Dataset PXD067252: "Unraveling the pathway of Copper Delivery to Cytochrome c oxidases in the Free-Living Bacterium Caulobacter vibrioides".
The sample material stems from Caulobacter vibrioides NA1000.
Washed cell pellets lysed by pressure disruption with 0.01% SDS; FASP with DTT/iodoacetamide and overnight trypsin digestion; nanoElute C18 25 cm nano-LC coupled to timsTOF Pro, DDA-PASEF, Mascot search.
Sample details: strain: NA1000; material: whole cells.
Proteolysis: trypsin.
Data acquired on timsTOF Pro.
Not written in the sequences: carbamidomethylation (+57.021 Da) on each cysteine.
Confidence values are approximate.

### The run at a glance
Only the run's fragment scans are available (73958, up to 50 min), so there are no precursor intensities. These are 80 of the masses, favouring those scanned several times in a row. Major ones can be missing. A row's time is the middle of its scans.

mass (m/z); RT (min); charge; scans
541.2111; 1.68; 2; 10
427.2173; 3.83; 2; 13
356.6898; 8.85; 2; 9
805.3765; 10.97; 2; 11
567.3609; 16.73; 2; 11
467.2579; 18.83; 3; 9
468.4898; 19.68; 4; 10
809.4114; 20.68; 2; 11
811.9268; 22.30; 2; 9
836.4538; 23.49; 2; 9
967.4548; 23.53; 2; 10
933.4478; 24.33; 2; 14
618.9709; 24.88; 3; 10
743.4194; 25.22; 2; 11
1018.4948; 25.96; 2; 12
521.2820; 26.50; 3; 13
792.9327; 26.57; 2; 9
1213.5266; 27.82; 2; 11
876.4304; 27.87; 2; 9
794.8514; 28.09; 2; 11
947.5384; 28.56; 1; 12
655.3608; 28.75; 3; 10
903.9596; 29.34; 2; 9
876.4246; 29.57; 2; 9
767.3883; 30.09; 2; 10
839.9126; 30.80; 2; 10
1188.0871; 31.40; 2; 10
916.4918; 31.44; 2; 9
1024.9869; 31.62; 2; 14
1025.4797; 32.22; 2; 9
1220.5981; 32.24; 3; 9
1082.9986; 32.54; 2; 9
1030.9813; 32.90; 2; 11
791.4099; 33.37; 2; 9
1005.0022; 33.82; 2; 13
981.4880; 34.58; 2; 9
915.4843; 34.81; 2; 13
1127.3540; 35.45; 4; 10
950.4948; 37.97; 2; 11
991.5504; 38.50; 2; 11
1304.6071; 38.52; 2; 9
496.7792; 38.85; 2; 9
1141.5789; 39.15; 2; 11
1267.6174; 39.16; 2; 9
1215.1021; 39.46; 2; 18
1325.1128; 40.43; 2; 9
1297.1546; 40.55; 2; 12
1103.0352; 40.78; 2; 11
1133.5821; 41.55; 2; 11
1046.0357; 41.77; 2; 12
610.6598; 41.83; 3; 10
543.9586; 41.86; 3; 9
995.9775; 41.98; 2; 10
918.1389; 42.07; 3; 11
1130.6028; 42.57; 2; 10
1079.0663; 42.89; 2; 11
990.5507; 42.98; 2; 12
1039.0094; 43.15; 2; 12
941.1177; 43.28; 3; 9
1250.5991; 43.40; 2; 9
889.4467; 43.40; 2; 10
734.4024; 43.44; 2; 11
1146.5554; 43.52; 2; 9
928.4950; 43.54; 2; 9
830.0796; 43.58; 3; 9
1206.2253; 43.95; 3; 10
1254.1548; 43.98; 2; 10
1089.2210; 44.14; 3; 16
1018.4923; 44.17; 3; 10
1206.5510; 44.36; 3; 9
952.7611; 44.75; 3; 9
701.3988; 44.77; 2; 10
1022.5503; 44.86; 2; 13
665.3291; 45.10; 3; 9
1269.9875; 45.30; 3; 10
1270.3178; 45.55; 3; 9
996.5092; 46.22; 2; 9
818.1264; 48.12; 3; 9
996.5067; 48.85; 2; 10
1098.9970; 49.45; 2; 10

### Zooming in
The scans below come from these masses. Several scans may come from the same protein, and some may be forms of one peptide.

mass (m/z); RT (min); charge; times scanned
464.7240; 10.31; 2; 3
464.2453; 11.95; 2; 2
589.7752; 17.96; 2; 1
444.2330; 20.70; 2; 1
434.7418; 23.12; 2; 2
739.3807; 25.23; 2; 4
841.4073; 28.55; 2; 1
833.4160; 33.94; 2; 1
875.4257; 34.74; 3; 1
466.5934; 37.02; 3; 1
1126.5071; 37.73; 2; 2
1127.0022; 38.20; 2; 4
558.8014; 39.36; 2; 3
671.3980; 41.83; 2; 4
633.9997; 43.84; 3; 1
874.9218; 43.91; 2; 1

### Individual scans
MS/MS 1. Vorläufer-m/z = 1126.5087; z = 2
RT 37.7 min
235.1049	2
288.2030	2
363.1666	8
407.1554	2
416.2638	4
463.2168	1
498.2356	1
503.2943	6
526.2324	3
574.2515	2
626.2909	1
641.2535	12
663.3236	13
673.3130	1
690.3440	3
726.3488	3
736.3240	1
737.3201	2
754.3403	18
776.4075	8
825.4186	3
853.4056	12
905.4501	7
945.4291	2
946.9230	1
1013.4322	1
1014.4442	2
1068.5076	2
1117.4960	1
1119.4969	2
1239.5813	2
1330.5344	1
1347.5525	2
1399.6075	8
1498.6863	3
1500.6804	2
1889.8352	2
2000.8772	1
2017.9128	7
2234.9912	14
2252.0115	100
Ranking:
1) AYQYDIVCNGYELCSGAIR	0.99
Source protein: Aspartate--tRNA(Asp/Asn) ligase (aspS, Q9A734)
Peak identities:
235.1049	b(2)
288.2030	y(2)
363.1666	b(3)
407.1554	int(QYD)
416.2638	y(4)
463.2168	int(GYEL)
498.2356	a(4)
503.2943	y(5)
526.2324	b(4)
641.2535	b(5)
663.3236	y(6)
726.3488	a(6)
736.3240	b(6)-H2O
737.3201	b(6)-NH3
754.3403	b(6)
776.4075	y(7)
825.4186	a(7)
853.4056	b(7)
905.4501	y(8)
945.4291	y(16)^2
1013.4322	b(8)
1068.5076	y(9)
1117.4960	parent-H2O^2
1239.5813	y(11)
1330.5344	b(11)-NH3
1347.5525	b(11)
1399.6075	y(12)
1498.6863	y(13)
1889.8352	y(16)
2000.8772	y(17)-NH3
2017.9128	y(17)
2252.0115	parent

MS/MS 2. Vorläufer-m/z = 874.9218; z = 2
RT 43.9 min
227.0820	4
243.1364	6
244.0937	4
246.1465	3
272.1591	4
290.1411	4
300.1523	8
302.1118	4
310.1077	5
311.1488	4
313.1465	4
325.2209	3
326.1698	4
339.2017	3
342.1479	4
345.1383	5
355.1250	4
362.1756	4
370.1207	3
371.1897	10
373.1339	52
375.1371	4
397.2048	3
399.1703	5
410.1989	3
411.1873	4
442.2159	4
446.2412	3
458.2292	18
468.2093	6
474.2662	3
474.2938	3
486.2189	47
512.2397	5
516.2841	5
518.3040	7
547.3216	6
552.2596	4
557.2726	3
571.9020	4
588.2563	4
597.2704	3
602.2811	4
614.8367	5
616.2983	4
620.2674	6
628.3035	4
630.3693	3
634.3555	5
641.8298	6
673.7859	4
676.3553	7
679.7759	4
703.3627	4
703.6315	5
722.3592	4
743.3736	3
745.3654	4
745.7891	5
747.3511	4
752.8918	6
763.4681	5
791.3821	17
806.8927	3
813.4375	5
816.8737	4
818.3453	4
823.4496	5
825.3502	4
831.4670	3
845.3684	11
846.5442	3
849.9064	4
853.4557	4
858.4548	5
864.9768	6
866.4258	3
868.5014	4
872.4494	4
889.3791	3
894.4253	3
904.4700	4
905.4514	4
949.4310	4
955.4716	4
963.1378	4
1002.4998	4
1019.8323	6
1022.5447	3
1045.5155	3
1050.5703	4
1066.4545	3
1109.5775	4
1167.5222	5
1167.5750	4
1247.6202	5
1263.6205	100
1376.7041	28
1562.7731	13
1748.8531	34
Ranking:
1) DAGELPDFLDETASIR	0.99
Source protein: Malate synthase (CCNA_01843, A0A0H3C7J5)
Peak identities:
244.0937	b(3)
272.1591	int(ASI)
300.1523	int(GEL)
326.1698	int(LPD)
345.1383	a(4)
355.1250	b(4)-H2O
371.1897	int(AGEL)
373.1339	b(4)
397.2048	int(GELP)
468.2093	b(5)-H2O
486.2189	b(5)
547.3216	y(5)
676.3553	y(6)
791.3821	y(7)
845.3684	b(8)
904.4700	y(8)
1263.6205	y(11)
1376.7041	y(12)
1562.7731	y(14)

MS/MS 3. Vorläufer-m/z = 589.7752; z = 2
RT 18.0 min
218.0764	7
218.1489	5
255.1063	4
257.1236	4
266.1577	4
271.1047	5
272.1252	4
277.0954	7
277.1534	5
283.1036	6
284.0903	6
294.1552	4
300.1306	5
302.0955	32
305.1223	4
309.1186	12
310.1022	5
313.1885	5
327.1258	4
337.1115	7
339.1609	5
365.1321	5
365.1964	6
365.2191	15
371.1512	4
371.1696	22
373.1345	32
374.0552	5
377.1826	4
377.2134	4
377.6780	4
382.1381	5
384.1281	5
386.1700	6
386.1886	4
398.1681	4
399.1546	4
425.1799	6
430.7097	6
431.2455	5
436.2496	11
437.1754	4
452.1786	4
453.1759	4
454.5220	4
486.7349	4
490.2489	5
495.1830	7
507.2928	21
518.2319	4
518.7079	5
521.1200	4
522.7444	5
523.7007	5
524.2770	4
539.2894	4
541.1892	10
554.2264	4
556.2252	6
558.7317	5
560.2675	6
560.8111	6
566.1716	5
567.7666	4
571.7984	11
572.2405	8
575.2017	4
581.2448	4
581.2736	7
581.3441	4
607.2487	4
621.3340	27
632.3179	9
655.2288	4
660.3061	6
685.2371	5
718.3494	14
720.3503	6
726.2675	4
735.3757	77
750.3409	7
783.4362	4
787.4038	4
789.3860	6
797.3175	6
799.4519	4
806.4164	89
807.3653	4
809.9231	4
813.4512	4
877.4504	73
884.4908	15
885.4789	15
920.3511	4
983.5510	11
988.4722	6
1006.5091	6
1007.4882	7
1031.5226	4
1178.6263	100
Ranking:
1) GDEAANNAAFAK	0.99
Source protein: Malate synthase (CCNA_01843, A0A0H3C7J5)
Peak identities:
218.1489	y(2)
257.1236	int(AAN)
272.1252	int(EAA)
284.0903	b(3)-H2O
300.1306	int(ANN)
302.0955	b(3)
365.2191	y(3)
371.1696	int(AANN)
373.1345	b(4)
430.7097	y(9)-NH3^2
436.2496	y(4)
507.2928	y(5)
541.1892	b(6)-NH3
621.3340	y(6)
655.2288	b(7)-NH3
718.3494	y(7)-NH3
726.2675	b(8)-NH3
735.3757	y(7)
789.3860	y(8)-NH3
797.3175	b(9)-NH3
806.4164	y(8)
877.4504	y(9)
988.4722	y(10)-H2O
1006.5091	y(10)

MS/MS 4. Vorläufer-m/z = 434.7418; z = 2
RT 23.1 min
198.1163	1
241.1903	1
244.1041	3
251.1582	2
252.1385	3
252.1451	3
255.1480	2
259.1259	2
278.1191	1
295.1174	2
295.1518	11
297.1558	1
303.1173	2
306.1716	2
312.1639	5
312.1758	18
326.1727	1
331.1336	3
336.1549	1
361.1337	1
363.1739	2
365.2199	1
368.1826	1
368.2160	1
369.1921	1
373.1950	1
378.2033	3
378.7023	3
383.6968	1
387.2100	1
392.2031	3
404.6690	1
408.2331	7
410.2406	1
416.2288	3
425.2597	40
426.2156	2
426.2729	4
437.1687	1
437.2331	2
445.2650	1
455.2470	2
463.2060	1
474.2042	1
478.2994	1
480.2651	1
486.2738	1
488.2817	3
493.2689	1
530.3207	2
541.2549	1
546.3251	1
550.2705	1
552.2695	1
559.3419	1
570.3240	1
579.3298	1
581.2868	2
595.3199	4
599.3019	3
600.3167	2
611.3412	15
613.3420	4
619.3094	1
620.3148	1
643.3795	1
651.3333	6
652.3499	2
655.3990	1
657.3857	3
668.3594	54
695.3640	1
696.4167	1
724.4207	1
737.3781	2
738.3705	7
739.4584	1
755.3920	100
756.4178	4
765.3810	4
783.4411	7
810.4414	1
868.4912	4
Ranking:
1) LSGWIHR	0.99
Source protein: Aspartate--tRNA(Asp/Asn) ligase (aspS, Q9A734)
Peak identities:
295.1518	y(2)-NH3
306.1716	y(4)^2
312.1758	y(2)
326.1727	y(5)-NH3^2
369.1921	y(6)-H2O^2
378.2033	y(6)^2
408.2331	y(3)-NH3
425.2597	y(3)
426.2156	b(4)-H2O
611.3412	y(4)
651.3333	y(5)-NH3
668.3594	y(5)
737.3781	y(6)-H2O
738.3705	y(6)-NH3
755.3920	y(6)

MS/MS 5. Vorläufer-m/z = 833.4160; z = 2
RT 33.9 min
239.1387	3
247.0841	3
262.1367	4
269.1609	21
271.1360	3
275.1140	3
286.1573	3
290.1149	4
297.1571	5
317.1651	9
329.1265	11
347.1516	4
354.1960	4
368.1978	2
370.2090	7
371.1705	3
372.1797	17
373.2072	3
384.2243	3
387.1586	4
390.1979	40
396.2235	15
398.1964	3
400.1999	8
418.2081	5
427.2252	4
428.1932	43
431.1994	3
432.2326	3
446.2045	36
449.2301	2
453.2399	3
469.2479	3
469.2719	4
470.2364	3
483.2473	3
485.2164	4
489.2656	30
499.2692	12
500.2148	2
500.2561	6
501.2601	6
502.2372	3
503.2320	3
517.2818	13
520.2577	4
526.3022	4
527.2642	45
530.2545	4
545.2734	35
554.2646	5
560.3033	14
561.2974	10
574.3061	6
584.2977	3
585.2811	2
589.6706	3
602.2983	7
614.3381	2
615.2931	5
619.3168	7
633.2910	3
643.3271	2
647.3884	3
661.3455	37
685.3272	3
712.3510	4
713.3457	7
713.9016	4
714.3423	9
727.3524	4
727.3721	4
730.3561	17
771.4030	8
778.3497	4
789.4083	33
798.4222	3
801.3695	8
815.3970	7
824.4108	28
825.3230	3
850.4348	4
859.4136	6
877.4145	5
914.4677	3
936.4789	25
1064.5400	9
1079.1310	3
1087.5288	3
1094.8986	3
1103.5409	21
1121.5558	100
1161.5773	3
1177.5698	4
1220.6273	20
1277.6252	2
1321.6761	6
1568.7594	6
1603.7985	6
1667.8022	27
Ranking:
1) VGGMTVGQFQTAVQDK	0.99
Source protein: Polysaccharide export protein (CCNA_00168, A0A0H3C4L8)
Peak identities:
262.1367	y(2)
290.1149	int(GMT)
390.1979	y(3)
418.2081	a(5)
428.1932	b(5)-H2O
446.2045	b(5)
489.2656	y(4)
517.2818	a(6)
527.2642	b(6)-H2O
545.2734	b(6)
560.3033	y(5)
602.2983	b(7)
661.3455	y(6)
712.3510	b(8)-H2O
730.3561	b(8)
771.4030	y(7)-H2O
789.4083	y(7)
824.4108	parent-H2O^2
859.4136	b(9)-H2O
877.4145	b(9)
936.4789	y(8)
1064.5400	y(9)
1103.5409	y(10)-H2O
1121.5558	y(10)
1177.5698	b(12)
1220.6273	y(11)
1321.6761	y(12)

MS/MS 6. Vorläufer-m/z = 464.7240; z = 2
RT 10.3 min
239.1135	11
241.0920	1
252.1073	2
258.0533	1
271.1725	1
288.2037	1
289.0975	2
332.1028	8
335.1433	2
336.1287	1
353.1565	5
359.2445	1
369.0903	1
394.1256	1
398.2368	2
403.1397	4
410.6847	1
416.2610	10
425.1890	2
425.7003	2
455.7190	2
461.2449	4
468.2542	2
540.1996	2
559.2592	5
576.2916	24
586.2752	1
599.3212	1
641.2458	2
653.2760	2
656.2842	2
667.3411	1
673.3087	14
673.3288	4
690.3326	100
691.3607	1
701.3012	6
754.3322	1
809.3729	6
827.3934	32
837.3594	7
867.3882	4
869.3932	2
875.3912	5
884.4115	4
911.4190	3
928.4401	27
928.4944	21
Ranking:
1) THNCGALR	0.99
Source protein: Aspartate--tRNA(Asp/Asn) ligase (aspS, Q9A734)
Peak identities:
239.1135	b(2)
252.1073	int(HN)
288.2037	y(2)
289.0975	int(CGA)
332.1028	int(NCG)
335.1433	b(3)-H2O
336.1287	b(3)-NH3
353.1565	b(3)
403.1397	int(NCGA)
416.2610	y(4)
455.7190	parent-H2O^2
576.2916	y(5)
641.2458	b(6)
673.3087	y(6)-NH3
690.3326	y(6)
754.3322	b(7)
827.3934	y(7)
928.4401	parent

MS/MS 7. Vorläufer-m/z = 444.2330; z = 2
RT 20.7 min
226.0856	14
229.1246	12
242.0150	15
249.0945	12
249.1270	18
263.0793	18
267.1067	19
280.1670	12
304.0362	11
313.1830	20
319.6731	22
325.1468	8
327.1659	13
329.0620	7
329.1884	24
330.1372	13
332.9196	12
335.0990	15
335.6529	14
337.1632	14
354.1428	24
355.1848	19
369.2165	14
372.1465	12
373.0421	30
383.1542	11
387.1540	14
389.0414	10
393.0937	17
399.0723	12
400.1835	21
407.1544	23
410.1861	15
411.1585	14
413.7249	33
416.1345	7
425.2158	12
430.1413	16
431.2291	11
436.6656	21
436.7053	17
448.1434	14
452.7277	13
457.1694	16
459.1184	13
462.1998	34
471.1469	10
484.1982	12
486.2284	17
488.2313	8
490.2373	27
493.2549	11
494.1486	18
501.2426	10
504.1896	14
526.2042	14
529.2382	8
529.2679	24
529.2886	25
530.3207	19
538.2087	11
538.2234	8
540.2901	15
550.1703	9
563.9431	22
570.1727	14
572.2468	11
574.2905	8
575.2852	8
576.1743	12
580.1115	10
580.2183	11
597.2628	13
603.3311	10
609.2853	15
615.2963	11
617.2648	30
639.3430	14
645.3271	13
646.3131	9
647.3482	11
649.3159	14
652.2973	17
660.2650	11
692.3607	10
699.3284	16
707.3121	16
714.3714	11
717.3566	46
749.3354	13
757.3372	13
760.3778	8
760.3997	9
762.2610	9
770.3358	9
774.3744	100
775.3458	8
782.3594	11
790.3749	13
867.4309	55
Ranking:
1) LGAALDDGR	0.99
Source protein: Malate synthase (CCNA_01843, A0A0H3C7J5)
Peak identities:
313.1830	b(4)
330.1372	y(3)-NH3
462.1998	y(4)
575.2852	y(5)
646.3131	y(6)
699.3284	y(7)-H2O
717.3566	y(7)
757.3372	y(8)-NH3
774.3744	y(8)

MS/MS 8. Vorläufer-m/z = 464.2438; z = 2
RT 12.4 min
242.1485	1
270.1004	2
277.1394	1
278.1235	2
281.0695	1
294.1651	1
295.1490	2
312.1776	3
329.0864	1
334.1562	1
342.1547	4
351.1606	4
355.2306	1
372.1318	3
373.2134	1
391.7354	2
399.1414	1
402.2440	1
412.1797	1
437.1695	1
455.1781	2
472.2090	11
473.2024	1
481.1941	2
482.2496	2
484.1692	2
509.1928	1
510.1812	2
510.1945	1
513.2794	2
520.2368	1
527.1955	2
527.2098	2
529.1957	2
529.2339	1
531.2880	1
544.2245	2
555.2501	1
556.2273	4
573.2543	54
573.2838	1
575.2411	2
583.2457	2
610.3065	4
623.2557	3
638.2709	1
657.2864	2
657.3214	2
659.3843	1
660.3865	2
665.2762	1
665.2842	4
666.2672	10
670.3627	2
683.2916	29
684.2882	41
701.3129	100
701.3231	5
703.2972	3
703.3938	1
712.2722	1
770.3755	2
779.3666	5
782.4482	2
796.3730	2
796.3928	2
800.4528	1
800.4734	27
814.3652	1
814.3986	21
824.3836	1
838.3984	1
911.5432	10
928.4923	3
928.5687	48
Ranking:
1) LIQTCHR	0.99
Source protein: Malate synthase (CCNA_01843, A0A0H3C7J5)
Peak identities:
242.1485	int(IQ)
278.1235	y(4)-H2O^2
294.1651	y(2)-H2O
295.1490	y(2)-NH3
312.1776	y(2)
342.1547	y(5)-H2O^2
351.1606	y(5)^2
355.2306	b(3)
399.1414	int(TCH)
455.1781	y(3)-NH3
472.2090	y(3)
555.2501	y(4)-H2O
556.2273	y(4)-NH3
573.2543	y(4)
684.2882	y(5)-NH3
701.3129	y(5)
796.3928	y(6)-H2O
814.3986	y(6)

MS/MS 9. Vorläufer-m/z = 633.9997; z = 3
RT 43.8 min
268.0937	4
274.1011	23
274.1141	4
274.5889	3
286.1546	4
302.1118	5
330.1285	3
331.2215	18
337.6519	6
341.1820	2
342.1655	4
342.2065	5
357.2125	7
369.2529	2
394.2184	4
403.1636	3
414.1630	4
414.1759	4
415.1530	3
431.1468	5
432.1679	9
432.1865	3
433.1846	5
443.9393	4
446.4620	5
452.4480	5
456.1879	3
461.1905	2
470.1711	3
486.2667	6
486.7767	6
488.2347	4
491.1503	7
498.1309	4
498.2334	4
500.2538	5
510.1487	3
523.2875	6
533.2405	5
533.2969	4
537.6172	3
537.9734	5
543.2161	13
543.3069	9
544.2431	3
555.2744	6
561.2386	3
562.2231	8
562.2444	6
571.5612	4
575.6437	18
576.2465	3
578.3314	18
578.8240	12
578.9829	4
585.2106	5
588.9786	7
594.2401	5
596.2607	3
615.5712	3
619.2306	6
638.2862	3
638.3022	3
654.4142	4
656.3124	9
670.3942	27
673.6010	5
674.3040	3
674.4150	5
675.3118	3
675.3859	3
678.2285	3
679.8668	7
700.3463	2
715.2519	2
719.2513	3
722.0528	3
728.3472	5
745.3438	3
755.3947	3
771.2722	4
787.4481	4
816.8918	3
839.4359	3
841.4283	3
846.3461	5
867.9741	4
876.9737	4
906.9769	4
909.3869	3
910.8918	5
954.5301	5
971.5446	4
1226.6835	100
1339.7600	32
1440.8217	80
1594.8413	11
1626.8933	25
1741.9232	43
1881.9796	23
Ranking:
1) SADWTIAAIPSDLLDRR	0.99
Source protein: Malate synthase (CCNA_01843, A0A0H3C7J5)
Peak identities:
274.1011	b(3)
302.1118	int(DW)
331.2215	y(2)
357.2125	int(TIAA)
394.2184	y(6)^2
403.1636	int(DWT)
486.2667	y(8)^2
543.2161	b(5)-H2O
561.2386	b(5)
578.3314	y(10)^2
654.4142	y(5)-H2O
656.3124	b(6)-H2O
670.3942	y(12)^2
674.3040	b(6)
745.3438	b(7)
787.4481	y(6)
906.9769	y(16)^2
971.5446	y(8)
1226.6835	y(11)
1339.7600	y(12)
1440.8217	y(13)
1626.8933	y(14)
1741.9232	y(15)

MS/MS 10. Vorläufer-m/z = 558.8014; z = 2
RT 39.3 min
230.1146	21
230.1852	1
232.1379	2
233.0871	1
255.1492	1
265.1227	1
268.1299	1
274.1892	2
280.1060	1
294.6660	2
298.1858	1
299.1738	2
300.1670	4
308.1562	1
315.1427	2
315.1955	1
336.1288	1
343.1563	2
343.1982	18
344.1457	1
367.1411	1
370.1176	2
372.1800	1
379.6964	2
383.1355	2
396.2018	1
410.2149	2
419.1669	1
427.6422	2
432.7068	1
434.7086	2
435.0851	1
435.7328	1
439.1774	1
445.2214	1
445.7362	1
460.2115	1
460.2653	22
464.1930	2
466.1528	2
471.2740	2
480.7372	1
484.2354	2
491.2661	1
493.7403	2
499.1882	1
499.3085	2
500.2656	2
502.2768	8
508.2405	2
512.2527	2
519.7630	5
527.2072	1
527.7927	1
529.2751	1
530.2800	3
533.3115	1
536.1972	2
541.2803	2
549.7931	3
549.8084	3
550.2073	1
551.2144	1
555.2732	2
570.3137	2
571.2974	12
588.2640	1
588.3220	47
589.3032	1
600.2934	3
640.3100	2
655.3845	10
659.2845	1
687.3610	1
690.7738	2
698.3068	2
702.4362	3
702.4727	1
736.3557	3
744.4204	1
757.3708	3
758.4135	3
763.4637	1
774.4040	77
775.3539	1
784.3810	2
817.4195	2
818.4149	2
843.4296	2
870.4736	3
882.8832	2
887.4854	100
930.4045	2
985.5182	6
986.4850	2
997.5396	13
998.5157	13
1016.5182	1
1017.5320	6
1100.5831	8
Ranking:
1) TQLWQWVR	0.99
Source protein: Malate synthase (CCNA_01843, A0A0H3C7J5)
Peak identities:
230.1146	b(2)
274.1892	y(2)
294.6660	y(4)^2
315.1427	int(WQ)
343.1982	b(3)
435.7328	y(6)-NH3^2
460.2653	y(3)
512.2527	b(4)-NH3
529.2751	b(4)
549.7931	parent-H2O^2
570.3137	y(4)-H2O
571.2974	y(4)-NH3
588.3220	y(4)
600.2934	int(WQWV)
640.3100	b(5)-NH3
757.3708	y(5)-NH3
774.4040	y(5)
870.4736	y(6)-NH3
887.4854	y(6)
998.5157	y(7)-NH3

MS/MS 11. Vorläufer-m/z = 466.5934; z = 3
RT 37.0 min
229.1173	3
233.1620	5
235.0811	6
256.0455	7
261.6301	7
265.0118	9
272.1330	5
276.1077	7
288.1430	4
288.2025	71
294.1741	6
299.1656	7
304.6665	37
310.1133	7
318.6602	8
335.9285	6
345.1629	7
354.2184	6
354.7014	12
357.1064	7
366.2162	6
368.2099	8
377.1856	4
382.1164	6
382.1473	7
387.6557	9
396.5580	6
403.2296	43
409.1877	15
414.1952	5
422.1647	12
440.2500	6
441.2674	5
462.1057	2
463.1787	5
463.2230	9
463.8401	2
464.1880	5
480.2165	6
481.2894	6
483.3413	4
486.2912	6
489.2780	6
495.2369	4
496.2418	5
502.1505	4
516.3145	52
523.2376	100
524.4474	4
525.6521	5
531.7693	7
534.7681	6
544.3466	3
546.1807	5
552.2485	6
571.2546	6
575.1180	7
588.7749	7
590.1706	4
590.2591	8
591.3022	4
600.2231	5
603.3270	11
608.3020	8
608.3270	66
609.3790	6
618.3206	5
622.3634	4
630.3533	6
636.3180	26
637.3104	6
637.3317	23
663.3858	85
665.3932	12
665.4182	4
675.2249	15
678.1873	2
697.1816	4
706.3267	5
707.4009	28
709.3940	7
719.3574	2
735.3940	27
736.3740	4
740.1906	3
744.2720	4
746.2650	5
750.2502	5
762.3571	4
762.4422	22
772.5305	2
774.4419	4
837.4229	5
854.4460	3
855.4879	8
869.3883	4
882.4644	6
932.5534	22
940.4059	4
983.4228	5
Ranking:
1) RDHGGLVFIDLR	0.99
Source protein: Aspartate--tRNA(Asp/Asn) ligase (aspS, Q9A734)
Peak identities:
229.1173	int(ID)
272.1330	b(2)
288.2025	y(2)
310.1133	int(DHG)
318.6602	b(6)^2
403.2296	y(3)
409.1877	b(3)
486.2912	y(9)-H2O^2
489.2780	b(9)-H2O^2
516.3145	y(4)
523.2376	b(5)
603.3270	b(11)-H2O^2
608.3270	a(6)
618.3206	b(6)-H2O
636.3180	b(6)
663.3858	y(5)
735.3940	b(7)
762.4422	y(6)
882.4644	b(8)
932.5534	y(8)

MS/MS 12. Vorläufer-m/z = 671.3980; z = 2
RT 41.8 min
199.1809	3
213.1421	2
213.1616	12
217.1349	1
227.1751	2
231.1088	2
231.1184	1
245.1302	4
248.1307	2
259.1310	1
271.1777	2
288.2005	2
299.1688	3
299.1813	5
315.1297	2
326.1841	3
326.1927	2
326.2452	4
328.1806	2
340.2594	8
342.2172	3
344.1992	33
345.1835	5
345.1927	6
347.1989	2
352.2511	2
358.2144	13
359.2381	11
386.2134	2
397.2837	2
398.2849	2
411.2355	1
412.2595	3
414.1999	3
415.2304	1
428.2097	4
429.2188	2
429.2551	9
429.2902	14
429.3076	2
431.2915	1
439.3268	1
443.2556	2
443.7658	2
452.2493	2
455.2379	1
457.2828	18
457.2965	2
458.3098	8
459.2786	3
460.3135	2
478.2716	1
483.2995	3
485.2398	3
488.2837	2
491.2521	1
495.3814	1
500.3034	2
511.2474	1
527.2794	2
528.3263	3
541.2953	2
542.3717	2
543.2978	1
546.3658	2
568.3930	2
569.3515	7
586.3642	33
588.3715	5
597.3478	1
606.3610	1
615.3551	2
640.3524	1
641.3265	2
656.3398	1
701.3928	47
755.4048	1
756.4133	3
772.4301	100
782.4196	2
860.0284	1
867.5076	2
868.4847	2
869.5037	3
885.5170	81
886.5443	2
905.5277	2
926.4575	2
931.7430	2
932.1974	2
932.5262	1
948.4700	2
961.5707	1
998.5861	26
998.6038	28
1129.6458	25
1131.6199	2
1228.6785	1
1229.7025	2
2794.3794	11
Ranking:
1) IVMLLADQVAIR	0.99
Source protein: Aspartate--tRNA(Asp/Asn) ligase (aspS, Q9A734)
Peak identities:
199.1809	int(LL-CO)
213.1616	b(2)
217.1349	int(ML-CO)
227.1751	int(LL)
245.1302	int(ML)
271.1777	y(2)-NH3
288.2005	y(2)
299.1688	int(QVA)
315.1297	int(ADQ)
326.1927	b(3)-H2O
342.2172	y(3)-NH3
344.1992	b(3)
358.2144	int(MLL)
359.2381	y(3)
414.1999	int(ADQV)
428.2097	int(LADQ)
429.2551	int(MLLA)
429.2902	a(4)
443.2556	y(8)^2
457.2828	b(4)
458.3098	y(4)
569.3515	y(5)-NH3
586.3642	y(5)
701.3928	y(6)
755.4048	y(7)-NH3
772.4301	y(7)
867.5076	y(8)-H2O
868.4847	y(8)-NH3
885.5170	y(8)
998.6038	y(9)
1129.6458	y(10)

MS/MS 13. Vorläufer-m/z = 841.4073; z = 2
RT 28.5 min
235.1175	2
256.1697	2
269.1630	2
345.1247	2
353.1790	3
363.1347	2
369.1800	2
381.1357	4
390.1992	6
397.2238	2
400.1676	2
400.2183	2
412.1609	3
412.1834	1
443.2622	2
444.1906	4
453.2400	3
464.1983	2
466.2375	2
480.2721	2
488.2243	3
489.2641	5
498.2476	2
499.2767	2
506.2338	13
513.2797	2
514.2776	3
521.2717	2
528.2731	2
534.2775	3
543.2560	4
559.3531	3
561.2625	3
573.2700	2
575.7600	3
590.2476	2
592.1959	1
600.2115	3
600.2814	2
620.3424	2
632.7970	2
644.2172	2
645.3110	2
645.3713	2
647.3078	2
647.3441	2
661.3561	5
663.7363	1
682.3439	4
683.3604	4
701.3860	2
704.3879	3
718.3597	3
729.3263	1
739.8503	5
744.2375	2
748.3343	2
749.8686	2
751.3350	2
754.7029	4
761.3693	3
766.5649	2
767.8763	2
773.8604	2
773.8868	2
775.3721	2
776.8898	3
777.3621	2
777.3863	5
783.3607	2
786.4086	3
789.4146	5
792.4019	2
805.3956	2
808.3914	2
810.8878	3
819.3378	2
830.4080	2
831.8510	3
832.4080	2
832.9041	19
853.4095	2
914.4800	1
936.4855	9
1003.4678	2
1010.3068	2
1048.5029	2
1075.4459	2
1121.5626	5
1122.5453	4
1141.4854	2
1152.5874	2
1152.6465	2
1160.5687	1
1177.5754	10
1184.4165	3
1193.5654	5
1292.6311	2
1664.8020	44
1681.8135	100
Relative to scan 5, this peptide measures about 15.98 Da heavier. The peaks in common include that scan's y(3), y(4), y(6), y(7), y(8) and y(10). Moved by the same mass: scan 5's b(6) to 561.2625, b(12) to 1193.5654.
Ranking:
1) VGGM(+15.99)TVGQFQTAVQDK	0.90
Source protein: Polysaccharide export protein (CCNA_00168, A0A0H3C4L8)
Peak identities:
390.1992	y(3)
444.1906	b(5)-H2O
489.2641	y(4)
543.2560	b(6)-H2O
561.2625	b(6)
600.2814	b(7)-H2O
661.3561	y(6)
729.3263	b(8)-NH3
783.3607	y(15)-NH3^2
789.4146	y(7)
832.4080	parent-H2O^2
832.9041	parent-NH3^2
936.4855	y(8)
1003.4678	b(10)-H2O
1121.5626	y(10)
1122.5453	b(11)
1193.5654	b(12)
1292.6311	b(13)

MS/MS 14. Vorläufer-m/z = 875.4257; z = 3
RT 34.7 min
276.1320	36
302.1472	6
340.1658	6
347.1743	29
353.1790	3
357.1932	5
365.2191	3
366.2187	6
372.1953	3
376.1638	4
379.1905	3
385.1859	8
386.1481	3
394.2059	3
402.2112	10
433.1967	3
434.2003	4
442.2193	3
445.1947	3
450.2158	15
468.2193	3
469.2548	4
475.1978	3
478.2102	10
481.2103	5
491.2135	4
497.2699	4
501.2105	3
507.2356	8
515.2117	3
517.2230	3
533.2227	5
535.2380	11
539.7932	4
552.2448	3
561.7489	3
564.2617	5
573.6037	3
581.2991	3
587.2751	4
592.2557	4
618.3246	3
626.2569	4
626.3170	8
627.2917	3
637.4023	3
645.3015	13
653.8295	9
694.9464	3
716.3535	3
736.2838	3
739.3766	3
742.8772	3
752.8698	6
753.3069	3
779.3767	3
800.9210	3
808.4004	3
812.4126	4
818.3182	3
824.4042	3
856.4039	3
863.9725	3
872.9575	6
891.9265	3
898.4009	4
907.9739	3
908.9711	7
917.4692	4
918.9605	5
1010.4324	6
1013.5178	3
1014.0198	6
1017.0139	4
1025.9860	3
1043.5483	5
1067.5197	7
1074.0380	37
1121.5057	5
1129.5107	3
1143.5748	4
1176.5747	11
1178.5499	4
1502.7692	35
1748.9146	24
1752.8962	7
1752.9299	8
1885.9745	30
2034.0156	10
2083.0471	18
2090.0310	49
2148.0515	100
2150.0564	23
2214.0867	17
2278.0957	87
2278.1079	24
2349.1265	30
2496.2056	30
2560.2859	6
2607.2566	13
Ranking:
1) GAFAMGGM(+15.99)AAQIPVKGDEAANNAAFAK	0.99
Source protein: Malate synthase (CCNA_01843, A0A0H3C7J5)
Peak identities:
276.1320	b(3)
347.1743	b(4)
365.2191	y(3)
450.2158	a(5)
478.2102	b(5)
497.2699	int(PVKGD)
507.2356	a(6)
517.2230	b(6)-H2O
535.2380	b(6)
564.2617	a(7)
592.2557	b(7)
626.3170	int(PVKGDE)
645.3015	y(13)-NH3^2
653.8295	y(13)^2
742.8772	y(15)-H2O^2
907.9739	y(18)^2
1017.0139	y(20)^2
1074.0380	y(22)^2
1121.5057	y(11)
1178.5499	y(12)
1502.7692	y(15)
1885.9745	y(19)
2083.0471	y(22)-CH4SO
2090.0310	y(21)
2278.0957	y(23)
2349.1265	y(24)
2496.2056	y(25)

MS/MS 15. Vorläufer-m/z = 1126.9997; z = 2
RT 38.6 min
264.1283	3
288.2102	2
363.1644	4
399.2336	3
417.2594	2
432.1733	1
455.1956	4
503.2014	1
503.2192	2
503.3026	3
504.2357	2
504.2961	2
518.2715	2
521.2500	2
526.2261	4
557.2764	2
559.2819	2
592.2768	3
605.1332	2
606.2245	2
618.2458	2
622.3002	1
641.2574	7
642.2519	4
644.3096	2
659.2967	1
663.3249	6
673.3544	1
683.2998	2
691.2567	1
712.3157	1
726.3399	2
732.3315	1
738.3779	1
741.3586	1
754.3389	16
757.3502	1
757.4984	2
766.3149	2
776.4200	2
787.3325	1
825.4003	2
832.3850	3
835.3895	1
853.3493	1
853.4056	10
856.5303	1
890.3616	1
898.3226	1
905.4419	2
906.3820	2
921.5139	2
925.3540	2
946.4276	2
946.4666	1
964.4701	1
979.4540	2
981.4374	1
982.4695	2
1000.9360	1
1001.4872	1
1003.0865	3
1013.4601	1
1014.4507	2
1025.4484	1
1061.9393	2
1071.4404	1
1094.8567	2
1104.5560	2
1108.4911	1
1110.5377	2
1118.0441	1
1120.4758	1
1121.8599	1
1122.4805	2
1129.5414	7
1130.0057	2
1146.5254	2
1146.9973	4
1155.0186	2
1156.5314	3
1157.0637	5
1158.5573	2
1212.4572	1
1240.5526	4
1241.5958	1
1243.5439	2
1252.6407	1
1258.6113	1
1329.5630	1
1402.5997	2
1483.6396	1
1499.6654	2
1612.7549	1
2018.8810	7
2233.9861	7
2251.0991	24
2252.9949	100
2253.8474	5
Relative to scan 1, this peptide measures about 0.98 Da heavier. Shared peaks include scan 1's b(4), b(5), b(6), b(7), y(5), y(6), y(7) and y(8). Shifted by that mass: scan 1's y(11) to 1240.5526, y(13) to 1499.6654, y(17) to 2018.8810.
Ranking:
1) AYQYDIVCN(+0.98)GYELCSGAIR	0.95
Source protein: Aspartate--tRNA(Asp/Asn) ligase (aspS, Q9A734)
Peak identities:
363.1644	b(3)
399.2336	y(4)-NH3
503.3026	y(5)
526.2261	b(4)
641.2574	b(5)
663.3249	y(6)
726.3399	a(6)
754.3389	b(6)
776.4200	y(7)
835.3895	b(7)-H2O
853.4056	b(7)
905.4419	y(8)
1000.9360	y(17)-H2O^2
1108.4911	y(10)-NH3
1240.5526	y(11)
1499.6654	y(13)
1612.7549	y(14)
2018.8810	y(17)
2252.9949	parent

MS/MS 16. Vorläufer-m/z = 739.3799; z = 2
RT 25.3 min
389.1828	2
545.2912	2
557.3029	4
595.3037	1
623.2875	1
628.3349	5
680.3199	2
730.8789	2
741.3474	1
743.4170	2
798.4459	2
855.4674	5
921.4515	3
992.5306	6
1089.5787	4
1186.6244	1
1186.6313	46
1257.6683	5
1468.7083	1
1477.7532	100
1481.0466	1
Ranking:
1) YGAPPHGGLAPGIDR	0.99
Source protein: Aspartate--tRNA(Asp/Asn) ligase (aspS, Q9A734)
Peak identities:
389.1828	b(4)
545.2912	y(11)^2
557.3029	y(5)
623.2875	b(6)
628.3349	y(6)
680.3199	b(7)
730.8789	parent-NH3^2
798.4459	y(8)
855.4674	y(9)
921.4515	b(10)
992.5306	y(10)
1089.5787	y(11)
1186.6313	y(12)
1257.6683	y(13)
1477.7532	parent

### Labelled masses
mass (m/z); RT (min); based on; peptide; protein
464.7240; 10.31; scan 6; THNCGALR; aspS
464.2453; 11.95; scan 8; LIQTCHR; Malate synthase (A0A0H3C7J5)
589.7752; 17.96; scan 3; GDEAANNAAFAK; Malate synthase (A0A0H3C7J5)
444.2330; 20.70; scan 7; LGAALDDGR; Malate synthase (A0A0H3C7J5)
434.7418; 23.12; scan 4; LSGWIHR; aspS
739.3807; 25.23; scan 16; YGAPPHGGLAPGIDR; aspS
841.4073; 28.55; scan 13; VGGM(+15.99)TVGQFQTAVQDK; Polysaccharide export protein (A0A0H3C4L8)
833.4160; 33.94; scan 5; VGGMTVGQFQTAVQDK; Polysaccharide export protein (A0A0H3C4L8)
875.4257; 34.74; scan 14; GAFAMGGM(+15.99)AAQIPVKGDEAANNAAFAK; Malate synthase (A0A0H3C7J5)
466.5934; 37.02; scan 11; RDHGGLVFIDLR; aspS
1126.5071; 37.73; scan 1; AYQYDIVCNGYELCSGAIR; aspS
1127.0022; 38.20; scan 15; AYQYDIVCN(+0.98)GYELCSGAIR; aspS
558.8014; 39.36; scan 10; TQLWQWVR; Malate synthase (A0A0H3C7J5)
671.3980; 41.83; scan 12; IVMLLADQVAIR; aspS
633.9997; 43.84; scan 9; SADWTIAAIPSDLLDRR; Malate synthase (A0A0H3C7J5)
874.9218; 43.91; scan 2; DAGELPDFLDETASIR; Malate synthase (A0A0H3C7J5)

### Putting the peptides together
- Scans 1, 4, 6, 11, 12, 15 and 16: 6 peptides of Aspartate--tRNA(Asp/Asn) ligase (aspS, Q9A734). These scans cover residues 6-13, 23-29, 31-42, 491-509 and 543-569 of its 609 residues.
- Scans 2, 3, 7, 8, 9, 10 and 14: 7 peptides of Malate synthase (CCNA_01843, A0A0H3C7J5). These scans cover residues 57-89, 314-320, 322-348 and 454-470 of its 525 residues.